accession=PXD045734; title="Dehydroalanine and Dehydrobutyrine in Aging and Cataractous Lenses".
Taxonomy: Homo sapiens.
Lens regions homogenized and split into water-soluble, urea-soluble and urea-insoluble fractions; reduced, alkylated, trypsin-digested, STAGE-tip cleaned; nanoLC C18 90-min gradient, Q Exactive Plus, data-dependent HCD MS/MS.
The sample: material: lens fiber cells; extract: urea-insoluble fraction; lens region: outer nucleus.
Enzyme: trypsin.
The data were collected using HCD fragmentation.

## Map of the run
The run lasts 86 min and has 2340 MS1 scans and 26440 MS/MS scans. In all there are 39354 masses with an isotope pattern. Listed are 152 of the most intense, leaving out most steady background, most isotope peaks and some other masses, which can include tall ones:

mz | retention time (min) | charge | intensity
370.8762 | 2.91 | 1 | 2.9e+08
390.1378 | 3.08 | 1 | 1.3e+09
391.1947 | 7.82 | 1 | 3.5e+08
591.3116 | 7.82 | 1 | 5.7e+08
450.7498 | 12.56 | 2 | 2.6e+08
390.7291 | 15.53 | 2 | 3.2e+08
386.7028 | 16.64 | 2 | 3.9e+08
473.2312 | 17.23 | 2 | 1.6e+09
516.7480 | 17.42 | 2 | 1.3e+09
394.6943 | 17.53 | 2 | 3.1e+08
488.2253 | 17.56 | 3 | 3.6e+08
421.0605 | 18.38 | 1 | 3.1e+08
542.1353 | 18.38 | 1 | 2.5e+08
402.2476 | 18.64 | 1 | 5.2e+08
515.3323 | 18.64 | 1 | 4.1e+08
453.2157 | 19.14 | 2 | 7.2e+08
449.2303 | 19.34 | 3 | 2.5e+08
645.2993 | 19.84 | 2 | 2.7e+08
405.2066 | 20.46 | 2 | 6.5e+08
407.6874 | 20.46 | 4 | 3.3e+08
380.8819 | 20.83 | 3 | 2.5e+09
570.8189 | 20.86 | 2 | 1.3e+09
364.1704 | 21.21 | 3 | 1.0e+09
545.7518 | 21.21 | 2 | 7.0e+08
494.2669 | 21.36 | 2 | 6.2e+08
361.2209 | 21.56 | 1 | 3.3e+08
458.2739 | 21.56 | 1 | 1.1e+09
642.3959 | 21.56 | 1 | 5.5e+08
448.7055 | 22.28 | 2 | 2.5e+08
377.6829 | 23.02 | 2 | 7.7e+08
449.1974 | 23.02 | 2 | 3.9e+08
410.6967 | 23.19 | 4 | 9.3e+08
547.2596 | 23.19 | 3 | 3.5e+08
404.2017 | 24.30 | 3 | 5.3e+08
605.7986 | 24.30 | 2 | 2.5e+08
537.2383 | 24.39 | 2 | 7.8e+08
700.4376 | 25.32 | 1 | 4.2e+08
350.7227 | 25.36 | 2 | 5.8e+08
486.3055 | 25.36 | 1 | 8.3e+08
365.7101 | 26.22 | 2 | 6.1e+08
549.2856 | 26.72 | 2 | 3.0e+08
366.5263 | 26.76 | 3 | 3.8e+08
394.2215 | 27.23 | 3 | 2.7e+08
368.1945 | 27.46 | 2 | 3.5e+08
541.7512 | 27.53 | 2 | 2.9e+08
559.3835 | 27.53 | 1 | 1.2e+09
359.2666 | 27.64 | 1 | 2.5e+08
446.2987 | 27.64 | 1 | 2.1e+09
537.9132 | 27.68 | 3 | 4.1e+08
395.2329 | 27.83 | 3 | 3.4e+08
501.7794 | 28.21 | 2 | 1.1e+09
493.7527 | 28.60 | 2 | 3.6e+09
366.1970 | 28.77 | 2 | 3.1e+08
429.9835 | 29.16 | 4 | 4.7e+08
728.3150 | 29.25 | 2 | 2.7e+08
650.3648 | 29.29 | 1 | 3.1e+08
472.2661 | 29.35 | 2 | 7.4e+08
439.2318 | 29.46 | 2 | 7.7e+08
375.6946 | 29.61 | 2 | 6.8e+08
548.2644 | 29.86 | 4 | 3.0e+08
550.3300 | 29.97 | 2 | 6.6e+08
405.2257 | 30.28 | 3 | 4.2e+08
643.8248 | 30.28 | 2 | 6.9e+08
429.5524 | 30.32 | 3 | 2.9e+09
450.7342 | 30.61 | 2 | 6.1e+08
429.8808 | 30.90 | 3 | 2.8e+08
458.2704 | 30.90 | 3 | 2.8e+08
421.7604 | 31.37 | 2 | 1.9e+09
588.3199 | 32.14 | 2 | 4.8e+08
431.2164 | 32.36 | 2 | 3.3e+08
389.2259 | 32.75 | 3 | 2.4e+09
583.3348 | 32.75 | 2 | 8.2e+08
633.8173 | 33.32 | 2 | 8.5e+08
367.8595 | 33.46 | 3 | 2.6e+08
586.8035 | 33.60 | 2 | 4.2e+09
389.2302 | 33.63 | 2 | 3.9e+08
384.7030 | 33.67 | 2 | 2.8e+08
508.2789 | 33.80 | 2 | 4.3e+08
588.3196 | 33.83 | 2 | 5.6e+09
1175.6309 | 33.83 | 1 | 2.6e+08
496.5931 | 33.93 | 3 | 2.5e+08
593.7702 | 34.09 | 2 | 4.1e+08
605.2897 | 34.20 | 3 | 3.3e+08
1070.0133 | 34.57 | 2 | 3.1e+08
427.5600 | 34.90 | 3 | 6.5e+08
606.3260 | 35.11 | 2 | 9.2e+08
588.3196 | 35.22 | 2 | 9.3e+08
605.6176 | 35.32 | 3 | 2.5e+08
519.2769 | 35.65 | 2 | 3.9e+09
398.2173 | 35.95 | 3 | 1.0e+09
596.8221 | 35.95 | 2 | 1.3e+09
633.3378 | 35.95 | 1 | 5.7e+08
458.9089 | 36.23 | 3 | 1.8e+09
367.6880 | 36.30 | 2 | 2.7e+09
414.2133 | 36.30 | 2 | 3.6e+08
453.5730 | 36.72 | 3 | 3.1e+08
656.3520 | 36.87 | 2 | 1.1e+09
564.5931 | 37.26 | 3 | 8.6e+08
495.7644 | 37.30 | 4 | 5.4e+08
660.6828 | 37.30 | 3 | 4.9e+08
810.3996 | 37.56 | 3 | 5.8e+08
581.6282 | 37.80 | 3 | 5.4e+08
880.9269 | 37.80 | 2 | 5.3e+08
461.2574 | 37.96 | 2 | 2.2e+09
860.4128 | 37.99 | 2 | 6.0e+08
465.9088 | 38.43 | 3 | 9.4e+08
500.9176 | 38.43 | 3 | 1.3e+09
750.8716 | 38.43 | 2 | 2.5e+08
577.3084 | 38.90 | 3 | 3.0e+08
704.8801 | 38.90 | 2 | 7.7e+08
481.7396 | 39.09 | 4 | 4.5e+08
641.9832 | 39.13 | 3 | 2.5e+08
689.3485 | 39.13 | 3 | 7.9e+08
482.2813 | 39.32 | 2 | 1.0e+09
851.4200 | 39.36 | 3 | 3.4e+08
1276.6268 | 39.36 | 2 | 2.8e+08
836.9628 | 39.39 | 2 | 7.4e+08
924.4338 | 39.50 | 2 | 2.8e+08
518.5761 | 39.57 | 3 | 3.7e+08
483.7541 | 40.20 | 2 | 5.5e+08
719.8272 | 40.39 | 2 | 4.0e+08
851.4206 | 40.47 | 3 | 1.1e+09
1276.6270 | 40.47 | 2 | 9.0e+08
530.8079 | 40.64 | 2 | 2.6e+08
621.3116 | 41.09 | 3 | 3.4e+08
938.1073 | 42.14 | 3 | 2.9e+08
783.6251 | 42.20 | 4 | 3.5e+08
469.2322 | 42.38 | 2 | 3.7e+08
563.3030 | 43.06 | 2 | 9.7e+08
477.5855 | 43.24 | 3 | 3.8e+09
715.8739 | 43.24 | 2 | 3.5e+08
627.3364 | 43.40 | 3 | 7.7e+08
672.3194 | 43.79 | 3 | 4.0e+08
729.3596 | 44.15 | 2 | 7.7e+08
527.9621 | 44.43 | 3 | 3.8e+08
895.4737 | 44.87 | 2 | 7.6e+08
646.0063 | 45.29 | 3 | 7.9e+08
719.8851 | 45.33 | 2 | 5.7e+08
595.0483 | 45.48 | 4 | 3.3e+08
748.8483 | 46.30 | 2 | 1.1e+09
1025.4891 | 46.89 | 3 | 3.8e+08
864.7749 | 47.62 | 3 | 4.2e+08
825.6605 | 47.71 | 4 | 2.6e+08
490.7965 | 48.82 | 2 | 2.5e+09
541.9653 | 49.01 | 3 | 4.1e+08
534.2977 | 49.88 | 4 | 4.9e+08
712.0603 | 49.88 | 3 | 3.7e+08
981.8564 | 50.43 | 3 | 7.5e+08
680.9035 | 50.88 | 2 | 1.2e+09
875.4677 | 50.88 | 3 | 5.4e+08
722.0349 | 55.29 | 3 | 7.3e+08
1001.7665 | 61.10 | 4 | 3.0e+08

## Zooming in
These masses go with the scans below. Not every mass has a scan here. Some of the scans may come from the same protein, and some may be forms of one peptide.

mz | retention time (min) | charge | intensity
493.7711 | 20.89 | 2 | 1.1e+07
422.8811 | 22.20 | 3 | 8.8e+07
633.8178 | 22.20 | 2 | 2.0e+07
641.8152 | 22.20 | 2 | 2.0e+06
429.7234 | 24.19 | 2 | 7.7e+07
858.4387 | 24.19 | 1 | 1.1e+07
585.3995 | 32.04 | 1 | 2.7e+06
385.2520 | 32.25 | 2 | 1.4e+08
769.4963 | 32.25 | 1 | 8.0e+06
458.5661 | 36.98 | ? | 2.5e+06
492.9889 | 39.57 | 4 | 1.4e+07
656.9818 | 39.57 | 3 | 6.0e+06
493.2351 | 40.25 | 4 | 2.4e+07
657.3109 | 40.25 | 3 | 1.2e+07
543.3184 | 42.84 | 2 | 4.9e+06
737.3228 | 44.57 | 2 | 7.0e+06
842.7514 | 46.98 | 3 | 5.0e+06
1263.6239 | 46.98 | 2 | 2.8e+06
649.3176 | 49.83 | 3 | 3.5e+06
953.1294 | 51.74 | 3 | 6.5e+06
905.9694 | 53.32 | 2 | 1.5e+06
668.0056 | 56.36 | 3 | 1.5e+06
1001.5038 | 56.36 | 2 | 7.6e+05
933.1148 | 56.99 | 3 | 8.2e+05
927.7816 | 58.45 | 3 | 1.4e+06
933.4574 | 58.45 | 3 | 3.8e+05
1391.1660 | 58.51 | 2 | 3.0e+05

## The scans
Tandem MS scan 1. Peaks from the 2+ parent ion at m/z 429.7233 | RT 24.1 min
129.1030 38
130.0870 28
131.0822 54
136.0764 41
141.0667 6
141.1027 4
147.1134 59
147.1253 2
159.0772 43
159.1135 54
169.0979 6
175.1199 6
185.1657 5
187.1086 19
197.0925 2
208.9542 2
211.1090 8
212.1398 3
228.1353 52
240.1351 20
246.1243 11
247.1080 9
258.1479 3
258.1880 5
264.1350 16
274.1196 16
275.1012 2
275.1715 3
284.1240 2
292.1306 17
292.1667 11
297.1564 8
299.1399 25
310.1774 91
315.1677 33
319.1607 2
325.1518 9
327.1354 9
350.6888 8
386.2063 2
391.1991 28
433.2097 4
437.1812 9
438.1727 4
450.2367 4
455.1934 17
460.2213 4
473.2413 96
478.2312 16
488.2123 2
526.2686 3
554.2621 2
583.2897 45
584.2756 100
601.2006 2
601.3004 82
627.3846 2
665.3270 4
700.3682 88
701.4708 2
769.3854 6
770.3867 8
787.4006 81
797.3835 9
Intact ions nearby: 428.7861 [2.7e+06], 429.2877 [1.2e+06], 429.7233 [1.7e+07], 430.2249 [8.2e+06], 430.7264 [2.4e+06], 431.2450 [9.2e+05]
Peaks accounted for:
y1	147.1134
y2	310.1774
y3	473.2413
y4	601.3004
y5	700.3682
y5^2	350.6888
y6	787.4006
b2	159.0772
b3	258.1479
b4	386.2063
y1-H2O	129.1030
y1-NH3	130.0870
y2-H2O	292.1667
y4-H2O	583.2897
y4-NH3	584.2756
y6-H2O	769.3854
b2-H2O	141.0667
b3-H2O	240.1351
a2	131.0822
SV-CO internal	159.1135
SV-H2O internal	169.0979
SV internal	187.1086
VQ internal	228.1353
QY-CO internal	264.1350
QY internal	292.1306
SVQ-H2O internal	297.1564
YY-CO internal	299.1399
SVQ internal	315.1677
YY internal	327.1354
VQY internal	391.1991
QYY internal	455.1934
SVQY internal	478.2312
VQYY internal	554.2621
Y immonium	136.0764
Sequence: ASVQYYK
Certainty: 0.99
Close rivals: none found

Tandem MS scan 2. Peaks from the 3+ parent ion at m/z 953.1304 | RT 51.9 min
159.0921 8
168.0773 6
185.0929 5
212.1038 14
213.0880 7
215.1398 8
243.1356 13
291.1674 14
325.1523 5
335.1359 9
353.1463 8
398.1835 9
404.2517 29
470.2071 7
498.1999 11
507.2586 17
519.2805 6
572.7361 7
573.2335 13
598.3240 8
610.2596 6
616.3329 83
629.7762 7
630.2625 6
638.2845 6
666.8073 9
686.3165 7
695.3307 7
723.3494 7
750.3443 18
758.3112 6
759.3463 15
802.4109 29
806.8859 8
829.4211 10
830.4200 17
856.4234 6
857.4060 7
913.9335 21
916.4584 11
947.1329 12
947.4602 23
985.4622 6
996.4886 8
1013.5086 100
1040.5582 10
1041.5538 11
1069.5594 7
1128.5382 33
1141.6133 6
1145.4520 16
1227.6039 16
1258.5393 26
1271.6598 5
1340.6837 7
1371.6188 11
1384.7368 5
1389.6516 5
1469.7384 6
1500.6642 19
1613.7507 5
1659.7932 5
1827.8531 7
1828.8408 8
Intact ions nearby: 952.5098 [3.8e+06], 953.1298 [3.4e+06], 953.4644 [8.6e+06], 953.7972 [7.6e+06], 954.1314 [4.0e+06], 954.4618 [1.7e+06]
Peaks accounted for:
y3	291.1674
y4	404.2517
y5	519.2805
y6	616.3329
y7	802.4109
y8	916.4584
y9	1013.5086
y9^2	507.2586
y10	1128.5382
y11	1227.6039
y12	1340.6837
y13	1469.7384
b11^2	638.2845
b13^2	759.3463
y6-H2O	598.3240
y9-NH3	996.4886
b2-H2O	168.0773
b4-NH3	353.1463
b7-H2O	758.3112
b10-NH3	1145.4520
b10-H2O^2	572.7361
b10-NH3^2	573.2335
b11-NH3	1258.5393
b11-NH3^2	629.7762
b12-NH3	1371.6188
b12-NH3^2	686.3165
b13-NH3	1500.6642
b13-H2O^2	750.3443
b14-NH3	1613.7507
b14-H2O^2	806.8859
b15-H2O^2	856.4234
b16-NH3	1827.8531
b16-H2O^2	913.9335
parent-H2O^3	947.1329
parent-NH3^3	947.4602
PS internal	185.0929
PN internal	212.1038
DP internal	213.0880
IE-CO internal	215.1398
IE internal	243.1356
PNW internal	398.1835
PNWPD internal	610.2596
PNWPDL internal	723.3494
W immonium	159.0921
Sequence: QGPSYQN(deam)DRDLIELVDPNWPDLGSK
Certainty: 0.65
Close rivals: QGPSYQ(deam)NDRDLIELVDPNWPDLGSK - 0.20; QGPSYQNDR(cit)DLIELVDPNWPDLGSK - 0.05
These differ only in where the modification sits.

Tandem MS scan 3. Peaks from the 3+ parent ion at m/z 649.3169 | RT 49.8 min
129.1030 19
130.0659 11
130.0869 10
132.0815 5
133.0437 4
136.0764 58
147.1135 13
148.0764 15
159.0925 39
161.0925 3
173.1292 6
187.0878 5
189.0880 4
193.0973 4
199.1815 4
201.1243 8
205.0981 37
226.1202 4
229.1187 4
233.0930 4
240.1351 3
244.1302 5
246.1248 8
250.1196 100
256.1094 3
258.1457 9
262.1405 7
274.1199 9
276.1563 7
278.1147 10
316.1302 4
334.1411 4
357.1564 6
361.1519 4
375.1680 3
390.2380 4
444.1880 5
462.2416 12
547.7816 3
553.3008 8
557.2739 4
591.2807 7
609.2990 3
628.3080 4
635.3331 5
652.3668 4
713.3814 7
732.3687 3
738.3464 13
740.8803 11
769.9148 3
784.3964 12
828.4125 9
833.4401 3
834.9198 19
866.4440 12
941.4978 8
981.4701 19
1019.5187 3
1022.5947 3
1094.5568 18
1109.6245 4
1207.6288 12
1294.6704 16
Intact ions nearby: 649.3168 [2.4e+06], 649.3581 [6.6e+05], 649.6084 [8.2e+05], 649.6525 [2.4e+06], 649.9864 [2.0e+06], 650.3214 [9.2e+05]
Peaks accounted for:
y1	147.1135
y2	276.1563
y3	462.2416
y4	591.2807
y5	738.3464
y6	866.4440
y7	981.4701
y8	1094.5568
y8^2	547.7816
y10	1294.6704
y11^2	740.8803
y12^2	784.3964
y13^2	834.9198
b2	278.1147
y1-H2O	129.1030
y1-NH3	130.0869
y2-H2O	258.1457
y11-NH3^2	732.3687
b3-H2O	361.1519
a2	250.1196
TS-CO internal	161.0925
SL-CO internal	173.1292
TS internal	189.0880
SL internal	201.1243
LD internal	229.1187
DK internal	244.1302
SW-CO internal	246.1248
SW-H2O internal	256.1094
SW internal	274.1199
EW internal	316.1302
TSW-H2O internal	357.1564
TSW internal	375.1680
Y immonium	136.0764
W immonium	159.0925
Sequence: (cam)-GYTSWSLLDKFEWEK
Certainty: 0.70
Close rivals: other - 0.30

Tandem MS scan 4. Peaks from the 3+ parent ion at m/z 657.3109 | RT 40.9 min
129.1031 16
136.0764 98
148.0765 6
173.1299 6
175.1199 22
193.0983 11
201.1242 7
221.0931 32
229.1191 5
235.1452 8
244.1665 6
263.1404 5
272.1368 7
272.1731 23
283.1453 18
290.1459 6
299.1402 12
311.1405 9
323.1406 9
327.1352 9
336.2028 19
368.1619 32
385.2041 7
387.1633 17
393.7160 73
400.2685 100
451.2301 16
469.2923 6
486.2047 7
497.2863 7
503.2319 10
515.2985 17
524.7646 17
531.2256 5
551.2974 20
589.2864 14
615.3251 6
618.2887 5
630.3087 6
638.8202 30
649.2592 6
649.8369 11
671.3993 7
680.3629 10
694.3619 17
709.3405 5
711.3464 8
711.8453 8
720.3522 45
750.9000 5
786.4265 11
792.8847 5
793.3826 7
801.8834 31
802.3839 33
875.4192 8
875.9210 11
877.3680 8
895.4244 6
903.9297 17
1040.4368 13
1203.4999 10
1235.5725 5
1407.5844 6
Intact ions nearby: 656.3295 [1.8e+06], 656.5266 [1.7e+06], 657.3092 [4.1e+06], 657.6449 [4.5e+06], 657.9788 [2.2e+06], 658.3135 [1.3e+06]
Peaks accounted for:
y1	175.1199
y2	272.1731
y3	400.2685
y4	515.2985
y5	671.3993
y5^2	336.2028
y6	786.4265
y6^2	393.7160
y7^2	451.2301
y8^2	524.7646
y9^2	589.2864
y10^2	638.8202
y11^2	720.3522
y12^2	801.8834
y13^2	875.4192
y14^2	903.9297
b2	221.0931
b3	368.1619
b4	531.2256
y4-H2O	497.2863
y6-NH3^2	385.2041
y10-NH3^2	630.3087
y11-H2O^2	711.3464
y11-NH3^2	711.8453
y12-H2O^2	792.8847
y14-NH3^2	895.4244
a2	193.0983
a4	503.2319
VE-CO internal	201.1242
VE internal	229.1191
YV-CO internal	235.1452
YV internal	263.1404
DR internal	272.1368
FY-CO internal	283.1453
YY-CO internal	299.1402
FY internal	311.1405
YY internal	327.1352
N(deam)DR internal	387.1633
Y immonium	136.0764
y12-H2O^2+i	793.3826
y12^2+i	802.3839
y13^2+i	875.9210
Sequence: YGFYYVEFN(deam)DRN(deam)KPR
Certainty: 0.99
Close rivals: none found

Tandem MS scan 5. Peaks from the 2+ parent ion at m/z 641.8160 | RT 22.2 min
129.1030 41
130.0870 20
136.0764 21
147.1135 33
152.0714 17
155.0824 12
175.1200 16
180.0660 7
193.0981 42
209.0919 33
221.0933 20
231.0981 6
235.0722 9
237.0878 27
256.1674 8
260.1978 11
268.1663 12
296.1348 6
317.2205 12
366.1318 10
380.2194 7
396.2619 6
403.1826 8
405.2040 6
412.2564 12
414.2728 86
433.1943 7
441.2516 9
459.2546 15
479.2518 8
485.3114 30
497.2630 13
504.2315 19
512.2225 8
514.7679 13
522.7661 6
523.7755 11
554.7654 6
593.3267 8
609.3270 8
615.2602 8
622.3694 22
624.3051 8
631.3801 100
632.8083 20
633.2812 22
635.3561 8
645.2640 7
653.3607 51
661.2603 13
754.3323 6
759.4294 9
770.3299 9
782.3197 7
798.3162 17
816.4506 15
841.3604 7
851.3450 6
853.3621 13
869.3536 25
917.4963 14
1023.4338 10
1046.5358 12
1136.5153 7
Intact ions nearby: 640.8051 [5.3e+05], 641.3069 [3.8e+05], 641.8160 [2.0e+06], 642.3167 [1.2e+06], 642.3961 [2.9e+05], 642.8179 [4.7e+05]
Peaks accounted for: nothing assigned
Sequence: not identified

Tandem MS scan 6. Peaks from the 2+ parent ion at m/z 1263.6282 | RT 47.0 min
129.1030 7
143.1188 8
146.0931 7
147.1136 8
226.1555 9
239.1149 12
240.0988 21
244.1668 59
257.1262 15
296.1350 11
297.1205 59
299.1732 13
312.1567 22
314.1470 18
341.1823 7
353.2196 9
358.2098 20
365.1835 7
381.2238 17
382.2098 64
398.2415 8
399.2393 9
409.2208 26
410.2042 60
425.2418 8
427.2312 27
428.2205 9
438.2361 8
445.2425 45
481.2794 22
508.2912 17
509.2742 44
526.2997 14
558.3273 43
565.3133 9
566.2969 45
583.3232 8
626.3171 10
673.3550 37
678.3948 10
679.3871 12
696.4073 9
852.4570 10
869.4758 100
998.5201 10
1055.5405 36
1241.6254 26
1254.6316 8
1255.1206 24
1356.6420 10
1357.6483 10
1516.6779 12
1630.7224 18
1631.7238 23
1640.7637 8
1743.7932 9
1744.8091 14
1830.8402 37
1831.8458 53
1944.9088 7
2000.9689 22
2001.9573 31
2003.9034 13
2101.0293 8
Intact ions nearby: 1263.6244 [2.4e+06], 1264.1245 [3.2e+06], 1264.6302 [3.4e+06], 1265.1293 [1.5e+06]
Peaks accounted for:
y1	147.1136
y2	244.1668
y3	358.2098
y4	445.2425
y5	558.3273
y6	673.3550
y8	869.4758
y9	998.5201
y10	1055.5405
y11	1241.6254
y12	1356.6420
y13	1516.6779
y14	1630.7224
y15	1743.7932
y16	1830.8402
b2	257.1262
b3	314.1470
b4	427.2312
b5	526.2997
b6	583.3232
b7	696.4073
y1-H2O	129.1030
y2-H2O	226.1555
y3-NH3	341.1823
y4-NH3	428.2205
y8-NH3	852.4570
b2-H2O	239.1149
b2-NH3	240.0988
b3-H2O	296.1350
b3-NH3	297.1205
b4-H2O	409.2208
b4-NH3	410.2042
b5-H2O	508.2912
b5-NH3	509.2742
b6-H2O	565.3133
b6-NH3	566.2969
b7-H2O	678.3948
b7-NH3	679.3871
a4	399.2393
parent-NH3^2	1255.1206
QGL internal	299.1732
PVD internal	312.1567
QGLV internal	398.2415
PVDI internal	425.2418
PVDISN internal	626.3171
y12+i	1357.6483
y14+i	1631.7238
y15+i	1744.8091
y16+i	1831.8458
Sequence: QQGLVGISLNC(cam)DWGEPVDISNPK
Certainty: 0.99
Close rivals: none found

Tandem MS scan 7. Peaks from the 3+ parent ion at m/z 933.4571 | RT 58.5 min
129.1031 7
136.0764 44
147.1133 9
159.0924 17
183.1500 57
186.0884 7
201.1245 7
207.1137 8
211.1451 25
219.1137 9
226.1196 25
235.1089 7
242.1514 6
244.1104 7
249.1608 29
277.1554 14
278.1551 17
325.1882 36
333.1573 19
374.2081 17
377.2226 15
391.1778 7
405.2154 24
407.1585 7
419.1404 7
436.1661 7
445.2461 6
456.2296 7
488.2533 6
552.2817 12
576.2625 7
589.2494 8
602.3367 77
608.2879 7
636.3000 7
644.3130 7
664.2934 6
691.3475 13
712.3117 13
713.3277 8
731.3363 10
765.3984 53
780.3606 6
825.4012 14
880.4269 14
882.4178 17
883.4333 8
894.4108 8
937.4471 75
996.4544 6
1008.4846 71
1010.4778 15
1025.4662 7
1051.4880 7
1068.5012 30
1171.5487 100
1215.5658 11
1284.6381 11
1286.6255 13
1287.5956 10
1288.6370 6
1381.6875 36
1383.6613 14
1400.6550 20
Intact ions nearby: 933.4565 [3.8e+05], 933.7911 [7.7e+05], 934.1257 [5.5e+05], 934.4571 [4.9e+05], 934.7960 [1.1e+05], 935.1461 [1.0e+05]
Peaks accounted for:
y1	147.1133
y2	278.1551
y3	377.2226
y5	602.3367
y6	765.3984
y7	880.4269
y8	937.4471
y9	1008.4846
y10	1171.5487
y11	1284.6381
b2	277.1554
b3	405.2154
b4	552.2817
b5	712.3117
b6	825.4012
b7	882.4178
b8	1068.5012
b9	1215.5658
b10	1286.6255
b11	1400.6550
y1-H2O	129.1031
y4-NH3	488.2533
b8-NH3	1051.4880
a2	249.1608
AN internal	186.0884
YA-CO internal	207.1137
FA internal	219.1137
PQ internal	226.1196
YA internal	235.1089
LQ internal	242.1514
GW internal	244.1104
PQV internal	325.1882
FAN internal	333.1573
GWF internal	391.1778
YAGD internal	407.1585
QFC(cam) internal	436.1661
PQVM internal	456.2296
Y immonium	136.0764
W immonium	159.0924
Sequence: YLQFC(cam)LGWFANP(ox)IYAGDYPQVMK selected as M+1
Certainty: 0.85
Close rivals: YLQFC(cam)LGW(ox)FANPIYAGDYPQVMK selected as M+1 - 0.05
These differ only in where the modification sits.

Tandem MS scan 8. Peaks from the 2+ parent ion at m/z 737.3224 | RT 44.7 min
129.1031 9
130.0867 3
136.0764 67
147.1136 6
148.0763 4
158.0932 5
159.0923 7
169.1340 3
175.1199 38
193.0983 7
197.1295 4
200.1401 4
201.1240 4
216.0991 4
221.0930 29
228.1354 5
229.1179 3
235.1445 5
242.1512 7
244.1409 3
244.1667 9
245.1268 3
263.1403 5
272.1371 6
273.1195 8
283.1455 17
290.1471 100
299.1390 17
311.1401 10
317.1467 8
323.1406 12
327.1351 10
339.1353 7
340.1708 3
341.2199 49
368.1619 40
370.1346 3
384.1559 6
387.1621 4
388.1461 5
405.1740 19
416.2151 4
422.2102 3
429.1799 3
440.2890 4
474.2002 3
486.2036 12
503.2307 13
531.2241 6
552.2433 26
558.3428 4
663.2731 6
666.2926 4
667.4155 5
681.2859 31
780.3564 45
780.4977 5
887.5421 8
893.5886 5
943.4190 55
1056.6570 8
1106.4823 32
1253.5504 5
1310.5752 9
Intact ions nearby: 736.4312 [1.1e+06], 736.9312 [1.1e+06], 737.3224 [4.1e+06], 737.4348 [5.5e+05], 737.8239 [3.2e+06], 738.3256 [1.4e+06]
Relative to scan 4, the neutral mass is about 496.28 Da lighter. Shared peaks include scan 4's b2, b3, b4 and y1. Moved by the same mass: scan 4's y6 to 290.1471 (y2 here).
Peaks accounted for:
y1	175.1199
y2	290.1471
y3	405.1740
y4	552.2433
y5	681.2859
y6	780.3564
y7	943.4190
y8	1106.4823
y9	1253.5504
y10	1310.5752
b2	221.0930
b3	368.1619
b4	531.2241
y1-NH3	158.0932
y2-H2O	272.1371
y2-NH3	273.1195
y3-H2O	387.1621
y3-NH3	388.1461
y5-H2O	663.2731
a2	193.0983
a3	340.1708
a4	503.2307
VE-CO internal	201.1240
VE internal	229.1179
YV-CO internal	235.1445
YV internal	263.1403
FY-CO internal	283.1455
YY-CO internal	299.1390
FY internal	311.1401
YY internal	327.1351
Y immonium	136.0764
Sequence: YGFYYVEFN(deam)DR
Certainty: 0.99
Close rivals: none found

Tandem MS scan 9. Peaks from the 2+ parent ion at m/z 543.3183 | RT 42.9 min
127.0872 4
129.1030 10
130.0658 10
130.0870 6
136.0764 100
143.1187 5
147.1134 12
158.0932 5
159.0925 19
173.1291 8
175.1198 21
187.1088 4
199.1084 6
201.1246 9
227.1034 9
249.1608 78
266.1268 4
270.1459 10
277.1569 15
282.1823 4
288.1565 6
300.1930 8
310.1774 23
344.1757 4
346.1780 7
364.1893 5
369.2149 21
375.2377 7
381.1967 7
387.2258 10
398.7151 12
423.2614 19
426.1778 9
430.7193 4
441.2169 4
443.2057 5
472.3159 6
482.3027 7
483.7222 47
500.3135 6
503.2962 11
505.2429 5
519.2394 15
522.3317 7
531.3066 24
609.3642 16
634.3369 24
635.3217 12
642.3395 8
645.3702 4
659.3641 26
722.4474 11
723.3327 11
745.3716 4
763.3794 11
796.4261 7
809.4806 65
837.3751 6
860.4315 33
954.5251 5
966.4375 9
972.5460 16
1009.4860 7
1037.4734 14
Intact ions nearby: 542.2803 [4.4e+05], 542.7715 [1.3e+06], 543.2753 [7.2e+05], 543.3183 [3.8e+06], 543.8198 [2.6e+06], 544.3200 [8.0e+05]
Peaks accounted for:
y1	147.1134
y2	310.1774
y3	423.2614
y4	522.3317
y5	609.3642
y6	722.4474
y7	809.4806
y8	972.5460
b2	277.1569
b3	364.1893
y1-H2O	129.1030
y1-NH3	130.0870
b3-H2O	346.1780
b6-H2O	645.3702
a2	249.1608
SL-CO internal	173.1291
SV internal	187.1088
SL internal	201.1246
SLS-H2O internal	270.1459
LSV-H2O internal	282.1823
SLS internal	288.1565
LSV internal	300.1930
SLSV internal	387.2258
Y immonium	136.0764
Sequence: LYSLSVLYK
Certainty: 0.99
Close rivals: none found

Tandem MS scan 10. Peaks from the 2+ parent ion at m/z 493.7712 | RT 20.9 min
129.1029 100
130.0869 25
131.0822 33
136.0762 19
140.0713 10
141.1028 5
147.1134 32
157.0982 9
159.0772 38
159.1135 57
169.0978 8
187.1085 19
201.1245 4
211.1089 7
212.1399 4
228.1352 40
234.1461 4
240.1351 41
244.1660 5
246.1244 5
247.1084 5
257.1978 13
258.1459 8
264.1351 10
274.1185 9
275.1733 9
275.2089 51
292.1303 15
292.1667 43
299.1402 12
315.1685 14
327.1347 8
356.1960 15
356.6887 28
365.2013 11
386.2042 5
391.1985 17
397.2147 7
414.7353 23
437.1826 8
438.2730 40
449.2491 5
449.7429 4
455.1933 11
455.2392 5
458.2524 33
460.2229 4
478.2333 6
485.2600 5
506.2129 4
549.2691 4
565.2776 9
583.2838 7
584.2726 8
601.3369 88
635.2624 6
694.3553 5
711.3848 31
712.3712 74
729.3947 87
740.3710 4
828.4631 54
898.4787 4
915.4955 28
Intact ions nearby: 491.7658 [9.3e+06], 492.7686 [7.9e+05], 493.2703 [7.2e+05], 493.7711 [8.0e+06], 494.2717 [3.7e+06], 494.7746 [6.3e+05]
Against scan 1, this peptide measures about 128.10 Da heavier. Shared peaks include that scan's b2, b3, b4 and y1. Moved by the same mass, divided by the ion's charge: that scan's y2 to 438.2730 (y3 here), y3 to 601.3369 (y4 here), y4 to 729.3947 (y5 here), y5 to 828.4631 (y6 here), y5^2 to 414.7353 (y6^2 here).
Peaks accounted for:
y1	147.1134
y2	275.2089
y3	438.2730
y4	601.3369
y5	729.3947
y5^2	365.2013
y6	828.4631
y6^2	414.7353
y7	915.4955
y7^2	458.2524
b2	159.0772
b3	258.1459
b4	386.2042
b5	549.2691
y1-H2O	129.1029
y1-NH3	130.0869
y2-H2O	257.1978
y5-NH3	712.3712
y5-NH3^2	356.6887
y7-NH3	898.4787
y7-H2O^2	449.2491
y7-NH3^2	449.7429
b3-H2O	240.1351
a2	131.0822
parent-NH3^2	485.2600
SV-CO internal	159.1135
SV-H2O internal	169.0978
SV internal	187.1085
VQ internal	228.1352
QY-CO internal	264.1351
QY internal	292.1303
YK internal	292.1667
YY-CO internal	299.1402
SVQ internal	315.1685
YY internal	327.1347
VQY internal	391.1985
QYY internal	455.1933
SVQY internal	478.2333
Y immonium	136.0762
Sequence: ASVQYYKK
Certainty: 0.99
Close rivals: none found

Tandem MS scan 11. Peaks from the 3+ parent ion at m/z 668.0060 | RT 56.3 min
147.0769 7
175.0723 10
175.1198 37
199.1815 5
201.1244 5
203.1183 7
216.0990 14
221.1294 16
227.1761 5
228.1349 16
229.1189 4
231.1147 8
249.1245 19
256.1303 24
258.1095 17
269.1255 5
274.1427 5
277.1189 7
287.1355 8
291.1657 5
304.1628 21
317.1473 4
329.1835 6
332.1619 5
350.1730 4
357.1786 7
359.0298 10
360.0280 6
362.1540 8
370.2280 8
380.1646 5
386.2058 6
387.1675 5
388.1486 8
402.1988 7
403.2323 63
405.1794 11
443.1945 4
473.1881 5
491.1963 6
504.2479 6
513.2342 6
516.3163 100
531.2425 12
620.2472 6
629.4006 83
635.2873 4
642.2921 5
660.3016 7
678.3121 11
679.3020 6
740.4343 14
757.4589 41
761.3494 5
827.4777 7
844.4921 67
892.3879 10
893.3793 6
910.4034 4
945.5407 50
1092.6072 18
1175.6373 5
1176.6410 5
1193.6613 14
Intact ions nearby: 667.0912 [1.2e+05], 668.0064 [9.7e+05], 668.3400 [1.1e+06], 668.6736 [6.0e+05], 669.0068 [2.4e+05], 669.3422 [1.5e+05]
Peaks accounted for:
y1	175.1198
y2	304.1628
y3	403.2323
y4	516.3163
y5	629.4006
y6	757.4589
y7	844.4921
y8	945.5407
y9	1092.6072
y10	1193.6613
b2	175.0723
b3	274.1427
b4	402.1988
b5	531.2425
b6	678.3121
b8	910.4034
y2-NH3	287.1355
y3-NH3	386.2058
y6-NH3	740.4343
y6-H2O^2	370.2280
y10-H2O	1175.6373
y10-NH3	1176.6410
b3-H2O	256.1303
b5-H2O	513.2342
b6-H2O	660.3016
b8-H2O	892.3879
b8-NH3	893.3793
a2	147.0769
LI-CO internal	199.1815
VE-CO internal	201.1244
SQ internal	216.0990
TF-CO internal	221.1294
LI internal	227.1761
VQ internal	228.1349
VE internal	229.1189
TF-H2O internal	231.1147
TF internal	249.1245
QE internal	258.1095
EF internal	277.1189
TSQ internal	317.1473
SQL internal	329.1835
TFT-H2O internal	332.1619
TFT internal	350.1730
VQE internal	357.1786
FMT-H2O internal	362.1540
FMT internal	380.1646
QEF-H2O internal	387.1675
QEF internal	405.1794
VQEF internal	504.2479
Sequence: SSVQEFMTFTSQLIVER
Certainty: 0.99
Close rivals: none found

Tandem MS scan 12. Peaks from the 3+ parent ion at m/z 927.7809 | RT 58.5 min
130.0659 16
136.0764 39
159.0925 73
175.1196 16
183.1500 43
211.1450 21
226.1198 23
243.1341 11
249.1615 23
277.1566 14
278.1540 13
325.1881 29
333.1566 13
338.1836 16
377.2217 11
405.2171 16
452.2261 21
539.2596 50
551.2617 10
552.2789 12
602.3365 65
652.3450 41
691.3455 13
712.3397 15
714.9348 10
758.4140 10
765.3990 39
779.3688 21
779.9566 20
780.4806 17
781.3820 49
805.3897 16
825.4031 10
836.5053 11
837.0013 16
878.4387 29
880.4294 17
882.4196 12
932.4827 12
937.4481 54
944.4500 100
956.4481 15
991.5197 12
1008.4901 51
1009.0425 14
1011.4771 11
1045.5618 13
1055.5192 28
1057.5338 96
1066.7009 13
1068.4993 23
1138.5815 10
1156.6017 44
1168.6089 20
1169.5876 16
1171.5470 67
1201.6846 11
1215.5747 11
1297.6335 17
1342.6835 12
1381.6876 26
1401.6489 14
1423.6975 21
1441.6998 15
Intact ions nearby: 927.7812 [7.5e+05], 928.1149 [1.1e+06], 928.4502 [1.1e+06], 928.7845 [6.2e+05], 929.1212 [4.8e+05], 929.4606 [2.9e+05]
Peaks accounted for:
y2	278.1540
y3	377.2217
y5	602.3365
y6	765.3990
y7	880.4294
y8	937.4481
y9	1008.4901
y10	1171.5470
y12	1381.6876
y12^2	691.3455
b2	277.1566
b3	405.2171
b4	552.2789
b6	825.4031
b7	882.4196
b8	1068.4993
b9	1215.5747
a2	249.1615
NPI internal	325.1881
FAN internal	333.1566
Y immonium	136.0764
W immonium	159.0925
Sequence: YLQFC(cam)LGWFANPIYAGDYPQVMK
Certainty: 0.99
Close rivals: none found

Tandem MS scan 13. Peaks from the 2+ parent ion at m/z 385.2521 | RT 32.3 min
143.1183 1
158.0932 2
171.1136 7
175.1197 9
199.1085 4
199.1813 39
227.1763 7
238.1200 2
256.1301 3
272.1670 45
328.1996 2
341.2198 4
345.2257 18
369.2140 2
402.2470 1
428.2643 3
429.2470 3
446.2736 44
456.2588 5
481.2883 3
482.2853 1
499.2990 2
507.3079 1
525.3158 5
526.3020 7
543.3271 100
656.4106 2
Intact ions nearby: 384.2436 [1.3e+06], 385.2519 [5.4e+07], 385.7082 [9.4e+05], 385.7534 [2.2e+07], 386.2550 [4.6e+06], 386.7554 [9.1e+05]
Peaks accounted for:
y1	175.1197
y3	345.2257
y4	446.2736
y5	543.3271
y5^2	272.1670
y6	656.4106
b2	227.1763
y1-NH3	158.0932
y3-NH3	328.1996
y4-H2O	428.2643
y4-NH3	429.2470
y5-H2O	525.3158
y5-NH3	526.3020
a2	199.1813
GI-CO internal	143.1183
GI internal	171.1136
PT internal	199.1085
PTG-H2O internal	238.1200
PTG internal	256.1301
LPTG internal	369.2140
Sequence: LLPTGIR
Certainty: 0.99
Close rivals: none found

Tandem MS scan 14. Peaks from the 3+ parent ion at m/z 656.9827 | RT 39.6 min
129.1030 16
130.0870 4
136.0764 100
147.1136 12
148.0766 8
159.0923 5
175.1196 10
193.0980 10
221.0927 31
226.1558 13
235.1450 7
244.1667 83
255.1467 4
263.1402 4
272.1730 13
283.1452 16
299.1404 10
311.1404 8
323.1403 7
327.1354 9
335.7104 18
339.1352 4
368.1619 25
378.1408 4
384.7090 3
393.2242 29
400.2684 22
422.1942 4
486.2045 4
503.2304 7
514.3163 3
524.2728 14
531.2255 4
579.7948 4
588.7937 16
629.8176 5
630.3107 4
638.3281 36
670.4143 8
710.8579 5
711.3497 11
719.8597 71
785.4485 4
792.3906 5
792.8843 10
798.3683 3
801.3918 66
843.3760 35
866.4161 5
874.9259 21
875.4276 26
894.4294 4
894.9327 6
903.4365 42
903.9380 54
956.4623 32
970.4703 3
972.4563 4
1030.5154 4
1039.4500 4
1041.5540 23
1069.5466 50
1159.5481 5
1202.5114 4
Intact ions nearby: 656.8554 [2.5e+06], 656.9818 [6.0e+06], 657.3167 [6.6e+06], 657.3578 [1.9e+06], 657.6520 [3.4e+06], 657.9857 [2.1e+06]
Relative to scan 4, the neutral mass is about 0.98 Da lighter. The peaks in common include that scan's b2, b3, b4, y1, y2 and y3. Moved by the same mass, divided by the ion's charge: scan 4's y4 to 514.3163, y5 to 670.4143, y5^2 to 335.7104, y6^2 to 393.2242, y8^2 to 524.2728.
Peaks accounted for:
y1	175.1196
y2	272.1730
y3	400.2684
y4	514.3163
y5	670.4143
y5^2	335.7104
y6^2	393.2242
y8^2	524.2728
y9^2	588.7937
y10^2	638.3281
y11^2	719.8597
y12^2	801.3918
y13^2	874.9259
y14^2	903.4365
b2	221.0927
b3	368.1619
b4	531.2255
y2-NH3	255.1467
y6-NH3^2	384.7090
y8-NH3	1030.5154
y9-NH3	1159.5481
y10-NH3^2	629.8176
y11-H2O^2	710.8579
y11-NH3^2	711.3497
y12-H2O^2	792.3906
y12-NH3^2	792.8843
y13-NH3^2	866.4161
y14-H2O^2	894.4294
y14-NH3^2	894.9327
a2	193.0980
a4	503.2304
KP internal	226.1558
YV-CO internal	235.1450
YV internal	263.1402
FY-CO internal	283.1452
YY-CO internal	299.1404
FY internal	311.1404
YY internal	327.1354
Y immonium	136.0764
y13^2+i	875.4276
y14^2+i	903.9380
Sequence: YGFYYVEFN(deam)DRNKPR
Certainty: 0.98
Close rivals: none found

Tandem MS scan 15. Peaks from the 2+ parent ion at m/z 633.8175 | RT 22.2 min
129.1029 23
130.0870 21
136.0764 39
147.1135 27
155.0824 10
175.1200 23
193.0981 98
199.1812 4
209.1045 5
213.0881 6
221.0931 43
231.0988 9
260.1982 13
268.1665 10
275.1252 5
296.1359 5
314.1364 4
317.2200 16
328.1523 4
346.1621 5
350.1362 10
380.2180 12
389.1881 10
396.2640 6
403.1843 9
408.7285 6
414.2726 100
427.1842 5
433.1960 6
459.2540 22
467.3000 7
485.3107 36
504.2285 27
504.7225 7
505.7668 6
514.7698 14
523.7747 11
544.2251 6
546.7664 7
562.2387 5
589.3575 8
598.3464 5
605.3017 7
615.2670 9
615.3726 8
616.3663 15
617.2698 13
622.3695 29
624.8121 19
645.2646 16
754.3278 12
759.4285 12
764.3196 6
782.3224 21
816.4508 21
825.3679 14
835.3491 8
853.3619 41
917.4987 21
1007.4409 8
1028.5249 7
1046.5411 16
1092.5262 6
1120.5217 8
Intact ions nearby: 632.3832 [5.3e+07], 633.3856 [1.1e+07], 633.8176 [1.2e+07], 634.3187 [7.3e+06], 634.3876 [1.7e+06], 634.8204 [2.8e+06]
Peaks accounted for:
y1	147.1135
y2	260.1982
y3	317.2200
y4	414.2726
y5	485.3107
y6	622.3695
y7	759.4285
y7^2	380.2180
y8	816.4508
y8^2	408.7285
y9	917.4987
y9^2	459.2540
y10	1046.5411
y10^2	523.7747
y11^2	605.3017
b2	221.0931
b3	350.1362
b6	645.2646
b7	782.3224
b8	853.3619
b8^2	427.1842
b10	1007.4409
b11	1120.5217
y1-H2O	129.1029
y1-NH3	130.0870
y4-H2O	396.2640
y10-H2O	1028.5249
y10-H2O^2	514.7698
b7-H2O	764.3196
b8-H2O	835.3491
a2	193.0981
a6	617.2698
a7	754.3278
a8	825.3679
a11	1092.5262
parent-H2O^2	624.8121
PG internal	155.0824
HA internal	209.1045
ET-H2O internal	213.0881
ET internal	231.0988
PGL internal	268.1665
HH internal	275.1252
TGH internal	296.1359
HHA internal	346.1621
GHHA internal	403.1843
TGHH internal	433.1960
Y immonium	136.0764
Sequence: GYETGHHAPGLK
Certainty: 0.99
Close rivals: none found

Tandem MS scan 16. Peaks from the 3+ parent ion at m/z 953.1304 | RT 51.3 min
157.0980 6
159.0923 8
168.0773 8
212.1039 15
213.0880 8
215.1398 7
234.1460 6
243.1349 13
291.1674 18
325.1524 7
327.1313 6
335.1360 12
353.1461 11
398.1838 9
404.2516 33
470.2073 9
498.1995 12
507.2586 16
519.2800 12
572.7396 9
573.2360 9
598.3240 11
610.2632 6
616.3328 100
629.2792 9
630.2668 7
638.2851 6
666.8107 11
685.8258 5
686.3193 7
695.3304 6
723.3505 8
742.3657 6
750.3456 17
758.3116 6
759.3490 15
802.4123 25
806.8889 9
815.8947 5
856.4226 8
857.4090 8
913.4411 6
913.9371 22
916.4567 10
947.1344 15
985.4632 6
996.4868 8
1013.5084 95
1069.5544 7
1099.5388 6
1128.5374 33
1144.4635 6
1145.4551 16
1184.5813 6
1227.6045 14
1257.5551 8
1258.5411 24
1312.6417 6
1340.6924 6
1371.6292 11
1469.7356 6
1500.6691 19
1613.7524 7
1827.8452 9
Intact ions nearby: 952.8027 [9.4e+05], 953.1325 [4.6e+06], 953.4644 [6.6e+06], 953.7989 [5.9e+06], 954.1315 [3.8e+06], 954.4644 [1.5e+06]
Peaks accounted for:
y2	234.1460
y3	291.1674
y4	404.2516
y5	519.2800
y6	616.3328
y7	802.4123
y8	916.4567
y9	1013.5084
y9^2	507.2586
y10	1128.5374
y11	1227.6045
y12	1340.6924
y13	1469.7356
b11^2	638.2851
b13^2	759.3490
b14^2	815.8947
y6-H2O	598.3240
y9-NH3	996.4868
b2-H2O	168.0773
b4-NH3	353.1461
b7-H2O	758.3116
b10-H2O	1144.4635
b10-NH3	1145.4551
b10-H2O^2	572.7396
b10-NH3^2	573.2360
b11-H2O	1257.5551
b11-NH3	1258.5411
b11-H2O^2	629.2792
b12-NH3	1371.6292
b12-H2O^2	685.8258
b12-NH3^2	686.3193
b13-NH3	1500.6691
b13-H2O^2	750.3456
b14-NH3	1613.7524
b14-H2O^2	806.8889
b15-H2O^2	856.4226
b16-NH3	1827.8452
b16-H2O^2	913.9371
parent-H2O^3	947.1344
PN internal	212.1039
DP internal	213.0880
IE-CO internal	215.1398
IE internal	243.1349
DPN internal	327.1313
PNW internal	398.1838
PNWPD internal	610.2632
PNWPDL internal	723.3505
W immonium	159.0923
Sequence: QGPSYQN(deam)DRDLIELVDPNWPDLGSK
Certainty: 0.65
Close rivals: QGPSYQ(deam)NDRDLIELVDPNWPDLGSK - 0.20; QGPSYQNDR(cit)DLIELVDPNWPDLGSK - 0.10
These differ only in where the modification sits.

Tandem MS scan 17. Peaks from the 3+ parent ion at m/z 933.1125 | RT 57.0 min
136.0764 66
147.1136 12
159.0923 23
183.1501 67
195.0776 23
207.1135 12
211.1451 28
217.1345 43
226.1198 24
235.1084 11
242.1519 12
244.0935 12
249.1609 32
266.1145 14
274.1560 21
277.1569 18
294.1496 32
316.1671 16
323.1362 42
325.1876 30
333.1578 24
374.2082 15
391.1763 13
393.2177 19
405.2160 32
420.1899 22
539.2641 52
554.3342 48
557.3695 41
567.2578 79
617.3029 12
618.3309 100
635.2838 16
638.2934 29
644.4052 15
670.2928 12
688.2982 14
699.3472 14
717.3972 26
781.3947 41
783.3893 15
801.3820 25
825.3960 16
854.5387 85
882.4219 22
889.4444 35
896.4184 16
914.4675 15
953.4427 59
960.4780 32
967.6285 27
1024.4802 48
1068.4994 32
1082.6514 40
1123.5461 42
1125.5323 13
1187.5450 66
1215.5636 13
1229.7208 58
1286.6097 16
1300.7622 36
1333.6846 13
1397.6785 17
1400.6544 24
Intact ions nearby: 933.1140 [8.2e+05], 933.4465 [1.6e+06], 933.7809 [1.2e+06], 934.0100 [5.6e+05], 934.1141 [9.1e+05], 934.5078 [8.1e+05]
Relative to scan 12, the neutral mass is about 15.99 Da heavier. The peaks in common include scan 12's b2, b3, b6, b7, b8 and b9. Shifted by that mass: that scan's y2 to 294.1496, y3 to 393.2177, y5 to 618.3309, y6 to 781.3947, y7 to 896.4184.
Peaks accounted for:
y1	147.1136
y2	294.1496
y3	393.2177
y5	618.3309
y6	781.3947
y7	896.4184
y8	953.4427
y9	1024.4802
y10	1187.5450
y12	1397.6785
y12^2	699.3472
b2	277.1569
b3	405.2160
b6	825.3960
b7	882.4219
b8	1068.4994
b9	1215.5636
b10	1286.6097
b11	1400.6544
y5-CH4SO	554.3342
y6-CH4SO	717.3972
y8-CH4SO	889.4444
y9-CH4SO	960.4780
y10-CH4SO	1123.5461
y12-CH4SO	1333.6846
a2	249.1609
AGD internal	244.0935
NPI internal	325.1876
FAN internal	333.1578
PIY internal	374.2082
GWF internal	391.1763
Y immonium	136.0764
W immonium	159.0923
Sequence: YLQFC(cam)LGWFANPIYAGDYPQVM(ox)K
Certainty: 0.99
Close rivals: none found

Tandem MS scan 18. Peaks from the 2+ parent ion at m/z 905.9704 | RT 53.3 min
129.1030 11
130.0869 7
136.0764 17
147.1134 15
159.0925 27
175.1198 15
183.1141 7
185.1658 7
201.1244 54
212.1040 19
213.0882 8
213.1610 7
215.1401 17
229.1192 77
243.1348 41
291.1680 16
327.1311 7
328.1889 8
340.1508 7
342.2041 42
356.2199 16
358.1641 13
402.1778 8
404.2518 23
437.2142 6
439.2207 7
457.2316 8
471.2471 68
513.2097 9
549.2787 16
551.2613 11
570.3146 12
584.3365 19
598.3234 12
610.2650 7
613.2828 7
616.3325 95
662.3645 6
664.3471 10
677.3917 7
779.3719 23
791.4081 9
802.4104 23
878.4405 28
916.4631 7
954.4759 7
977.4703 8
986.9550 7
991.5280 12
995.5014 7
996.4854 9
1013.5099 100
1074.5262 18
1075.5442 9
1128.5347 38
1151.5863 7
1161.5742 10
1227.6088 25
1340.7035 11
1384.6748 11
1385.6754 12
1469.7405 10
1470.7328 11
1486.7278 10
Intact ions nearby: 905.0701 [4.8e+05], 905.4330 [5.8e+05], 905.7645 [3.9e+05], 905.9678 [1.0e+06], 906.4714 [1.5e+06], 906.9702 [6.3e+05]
Peaks accounted for:
y1	147.1134
y3	291.1680
y4	404.2518
y6	616.3325
y7	802.4104
y8	916.4631
y9	1013.5099
y10	1128.5347
y11	1227.6088
y13	1469.7405
b2	229.1192
b3	342.2041
b4	471.2471
b5	584.3365
y1-H2O	129.1030
y1-NH3	130.0869
y6-H2O	598.3234
y9-H2O	995.5014
y9-NH3	996.4854
a2	201.1244
LV-CO internal	185.1658
PN internal	212.1040
DP internal	213.0882
LV internal	213.1610
IE-CO internal	215.1401
IE internal	243.1348
DPN internal	327.1311
LVD internal	328.1889
LIE internal	356.2199
ELVD internal	457.2316
DPNW internal	513.2097
PNWPD internal	610.2650
W immonium	159.0925
y13+i	1470.7328
Sequence: DLIELVDPNWPDLGSK
Certainty: 0.99
Close rivals: none found

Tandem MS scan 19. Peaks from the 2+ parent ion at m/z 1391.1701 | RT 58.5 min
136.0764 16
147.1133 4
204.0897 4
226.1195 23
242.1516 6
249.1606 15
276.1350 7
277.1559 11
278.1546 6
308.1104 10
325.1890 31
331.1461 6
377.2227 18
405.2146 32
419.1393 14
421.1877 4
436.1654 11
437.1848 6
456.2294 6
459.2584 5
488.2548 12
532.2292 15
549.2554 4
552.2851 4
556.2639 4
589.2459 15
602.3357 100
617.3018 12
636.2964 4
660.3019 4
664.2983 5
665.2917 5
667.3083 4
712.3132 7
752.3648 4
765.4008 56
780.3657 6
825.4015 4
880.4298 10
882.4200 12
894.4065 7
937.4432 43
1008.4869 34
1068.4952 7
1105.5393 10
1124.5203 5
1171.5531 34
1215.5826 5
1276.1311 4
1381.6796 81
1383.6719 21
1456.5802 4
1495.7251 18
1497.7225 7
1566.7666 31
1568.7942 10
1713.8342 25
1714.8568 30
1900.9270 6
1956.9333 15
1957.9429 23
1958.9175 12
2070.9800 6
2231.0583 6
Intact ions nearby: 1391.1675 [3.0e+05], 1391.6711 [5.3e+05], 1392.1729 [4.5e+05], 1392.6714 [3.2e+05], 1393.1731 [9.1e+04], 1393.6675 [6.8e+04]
The same neutral mass as scan 12, in a different charge state and at about the same time. Shared peaks include scan 12's y3, y5, y6, y7, y8, y9, y10 and y12.
Peaks accounted for:
y1	147.1133
y2	278.1546
y3	377.2227
y5	602.3357
y6	765.4008
y7	880.4298
y8	937.4432
y9	1008.4869
y10	1171.5531
y12	1381.6796
y13	1495.7251
y14	1566.7666
y15	1713.8342
y17	1956.9333
b2	277.1559
b3	405.2146
b4	552.2851
b5	712.3132
b6	825.4015
b7	882.4200
b8	1068.4952
b9	1215.5826
b12	1497.7225
y4-NH3	488.2548
a2	249.1606
PQ internal	226.1195
LQ internal	242.1516
QF internal	276.1350
NPI internal	325.1890
C(cam)LG internal	331.1461
QFC(cam) internal	436.1654
PQVM internal	456.2294
Y immonium	136.0764
y17+i	1957.9429
Sequence: YLQFC(cam)LGWFANPIYAGDYPQVMK
Certainty: 0.99
Close rivals: none found

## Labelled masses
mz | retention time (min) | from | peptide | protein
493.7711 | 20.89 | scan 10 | ASVQYYKK | LCTL
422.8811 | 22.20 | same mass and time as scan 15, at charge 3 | GYETGHHAPGLK | LCTL
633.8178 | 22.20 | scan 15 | GYETGHHAPGLK | LCTL
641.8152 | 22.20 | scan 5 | unknown | -
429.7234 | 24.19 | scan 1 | ASVQYYK | LCTL
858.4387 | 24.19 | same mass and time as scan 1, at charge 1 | ASVQYYK | LCTL
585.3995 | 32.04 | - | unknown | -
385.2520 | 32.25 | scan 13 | LLPTGIR | LCTL (or a close relative)
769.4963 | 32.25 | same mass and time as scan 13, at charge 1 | LLPTGIR | LCTL (or a close relative)
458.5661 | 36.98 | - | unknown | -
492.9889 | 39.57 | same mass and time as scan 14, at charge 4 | YGFYYVEFN(deam)DRNKPR | LCTL
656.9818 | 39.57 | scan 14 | YGFYYVEFN(deam)DRNKPR | LCTL
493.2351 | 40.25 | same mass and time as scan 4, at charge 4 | YGFYYVEFN(deam)DRN(deam)KPR | LCTL
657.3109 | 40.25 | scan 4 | YGFYYVEFN(deam)DRN(deam)KPR | LCTL
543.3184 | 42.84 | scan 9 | LYSLSVLYK | YKT6
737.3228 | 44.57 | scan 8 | YGFYYVEFN(deam)DR | LCTL
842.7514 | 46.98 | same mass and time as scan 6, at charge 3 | QQGLVGISLNC(cam)DWGEPVDISNPK | LCTL
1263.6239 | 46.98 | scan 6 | QQGLVGISLNC(cam)DWGEPVDISNPK | LCTL
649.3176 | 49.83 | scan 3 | (cam)-GYTSWSLLDKFEWEK (uncertain) | LCTL, if the peptide is right
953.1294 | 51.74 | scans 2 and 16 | QGPSYQN(deam)DRDLIELVDPNWPDLGSK (site uncertain) | LCTL
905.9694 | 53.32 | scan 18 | DLIELVDPNWPDLGSK | LCTL
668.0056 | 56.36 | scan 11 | SSVQEFMTFTSQLIVER | YKT6
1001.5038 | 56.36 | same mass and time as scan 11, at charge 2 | SSVQEFMTFTSQLIVER | YKT6
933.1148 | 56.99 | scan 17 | YLQFC(cam)LGWFANPIYAGDYPQVM(ox)K | LCTL
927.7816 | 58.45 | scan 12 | YLQFC(cam)LGWFANPIYAGDYPQVMK | LCTL
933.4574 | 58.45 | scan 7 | YLQFC(cam)LGWFANP(ox)IYAGDYPQVMK selected as M+1 (site uncertain) | LCTL
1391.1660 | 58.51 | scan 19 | YLQFC(cam)LGWFANPIYAGDYPQVMK | LCTL

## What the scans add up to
- Scans 1, 2, 4, 6, 7, 8, 10, 12, 13, 14, 15, 16, 17, 18 and 19: 10 peptides of Lactase-like protein (LCTL, Q6UWM7). These scans cover residues 117-123, 209-220, 252-274, 282-304, 358-382, 471-485 and 489-496 of its 567 residues. 1 of the peptides could also come from a close relative. Scan 3 may belong here too.
- Scans 9 and 11: 2 peptides of Synaptobrevin homolog YKT6 (YKT6, O15498). These scans cover residues 3-11 and 34-50 of its 198 residues.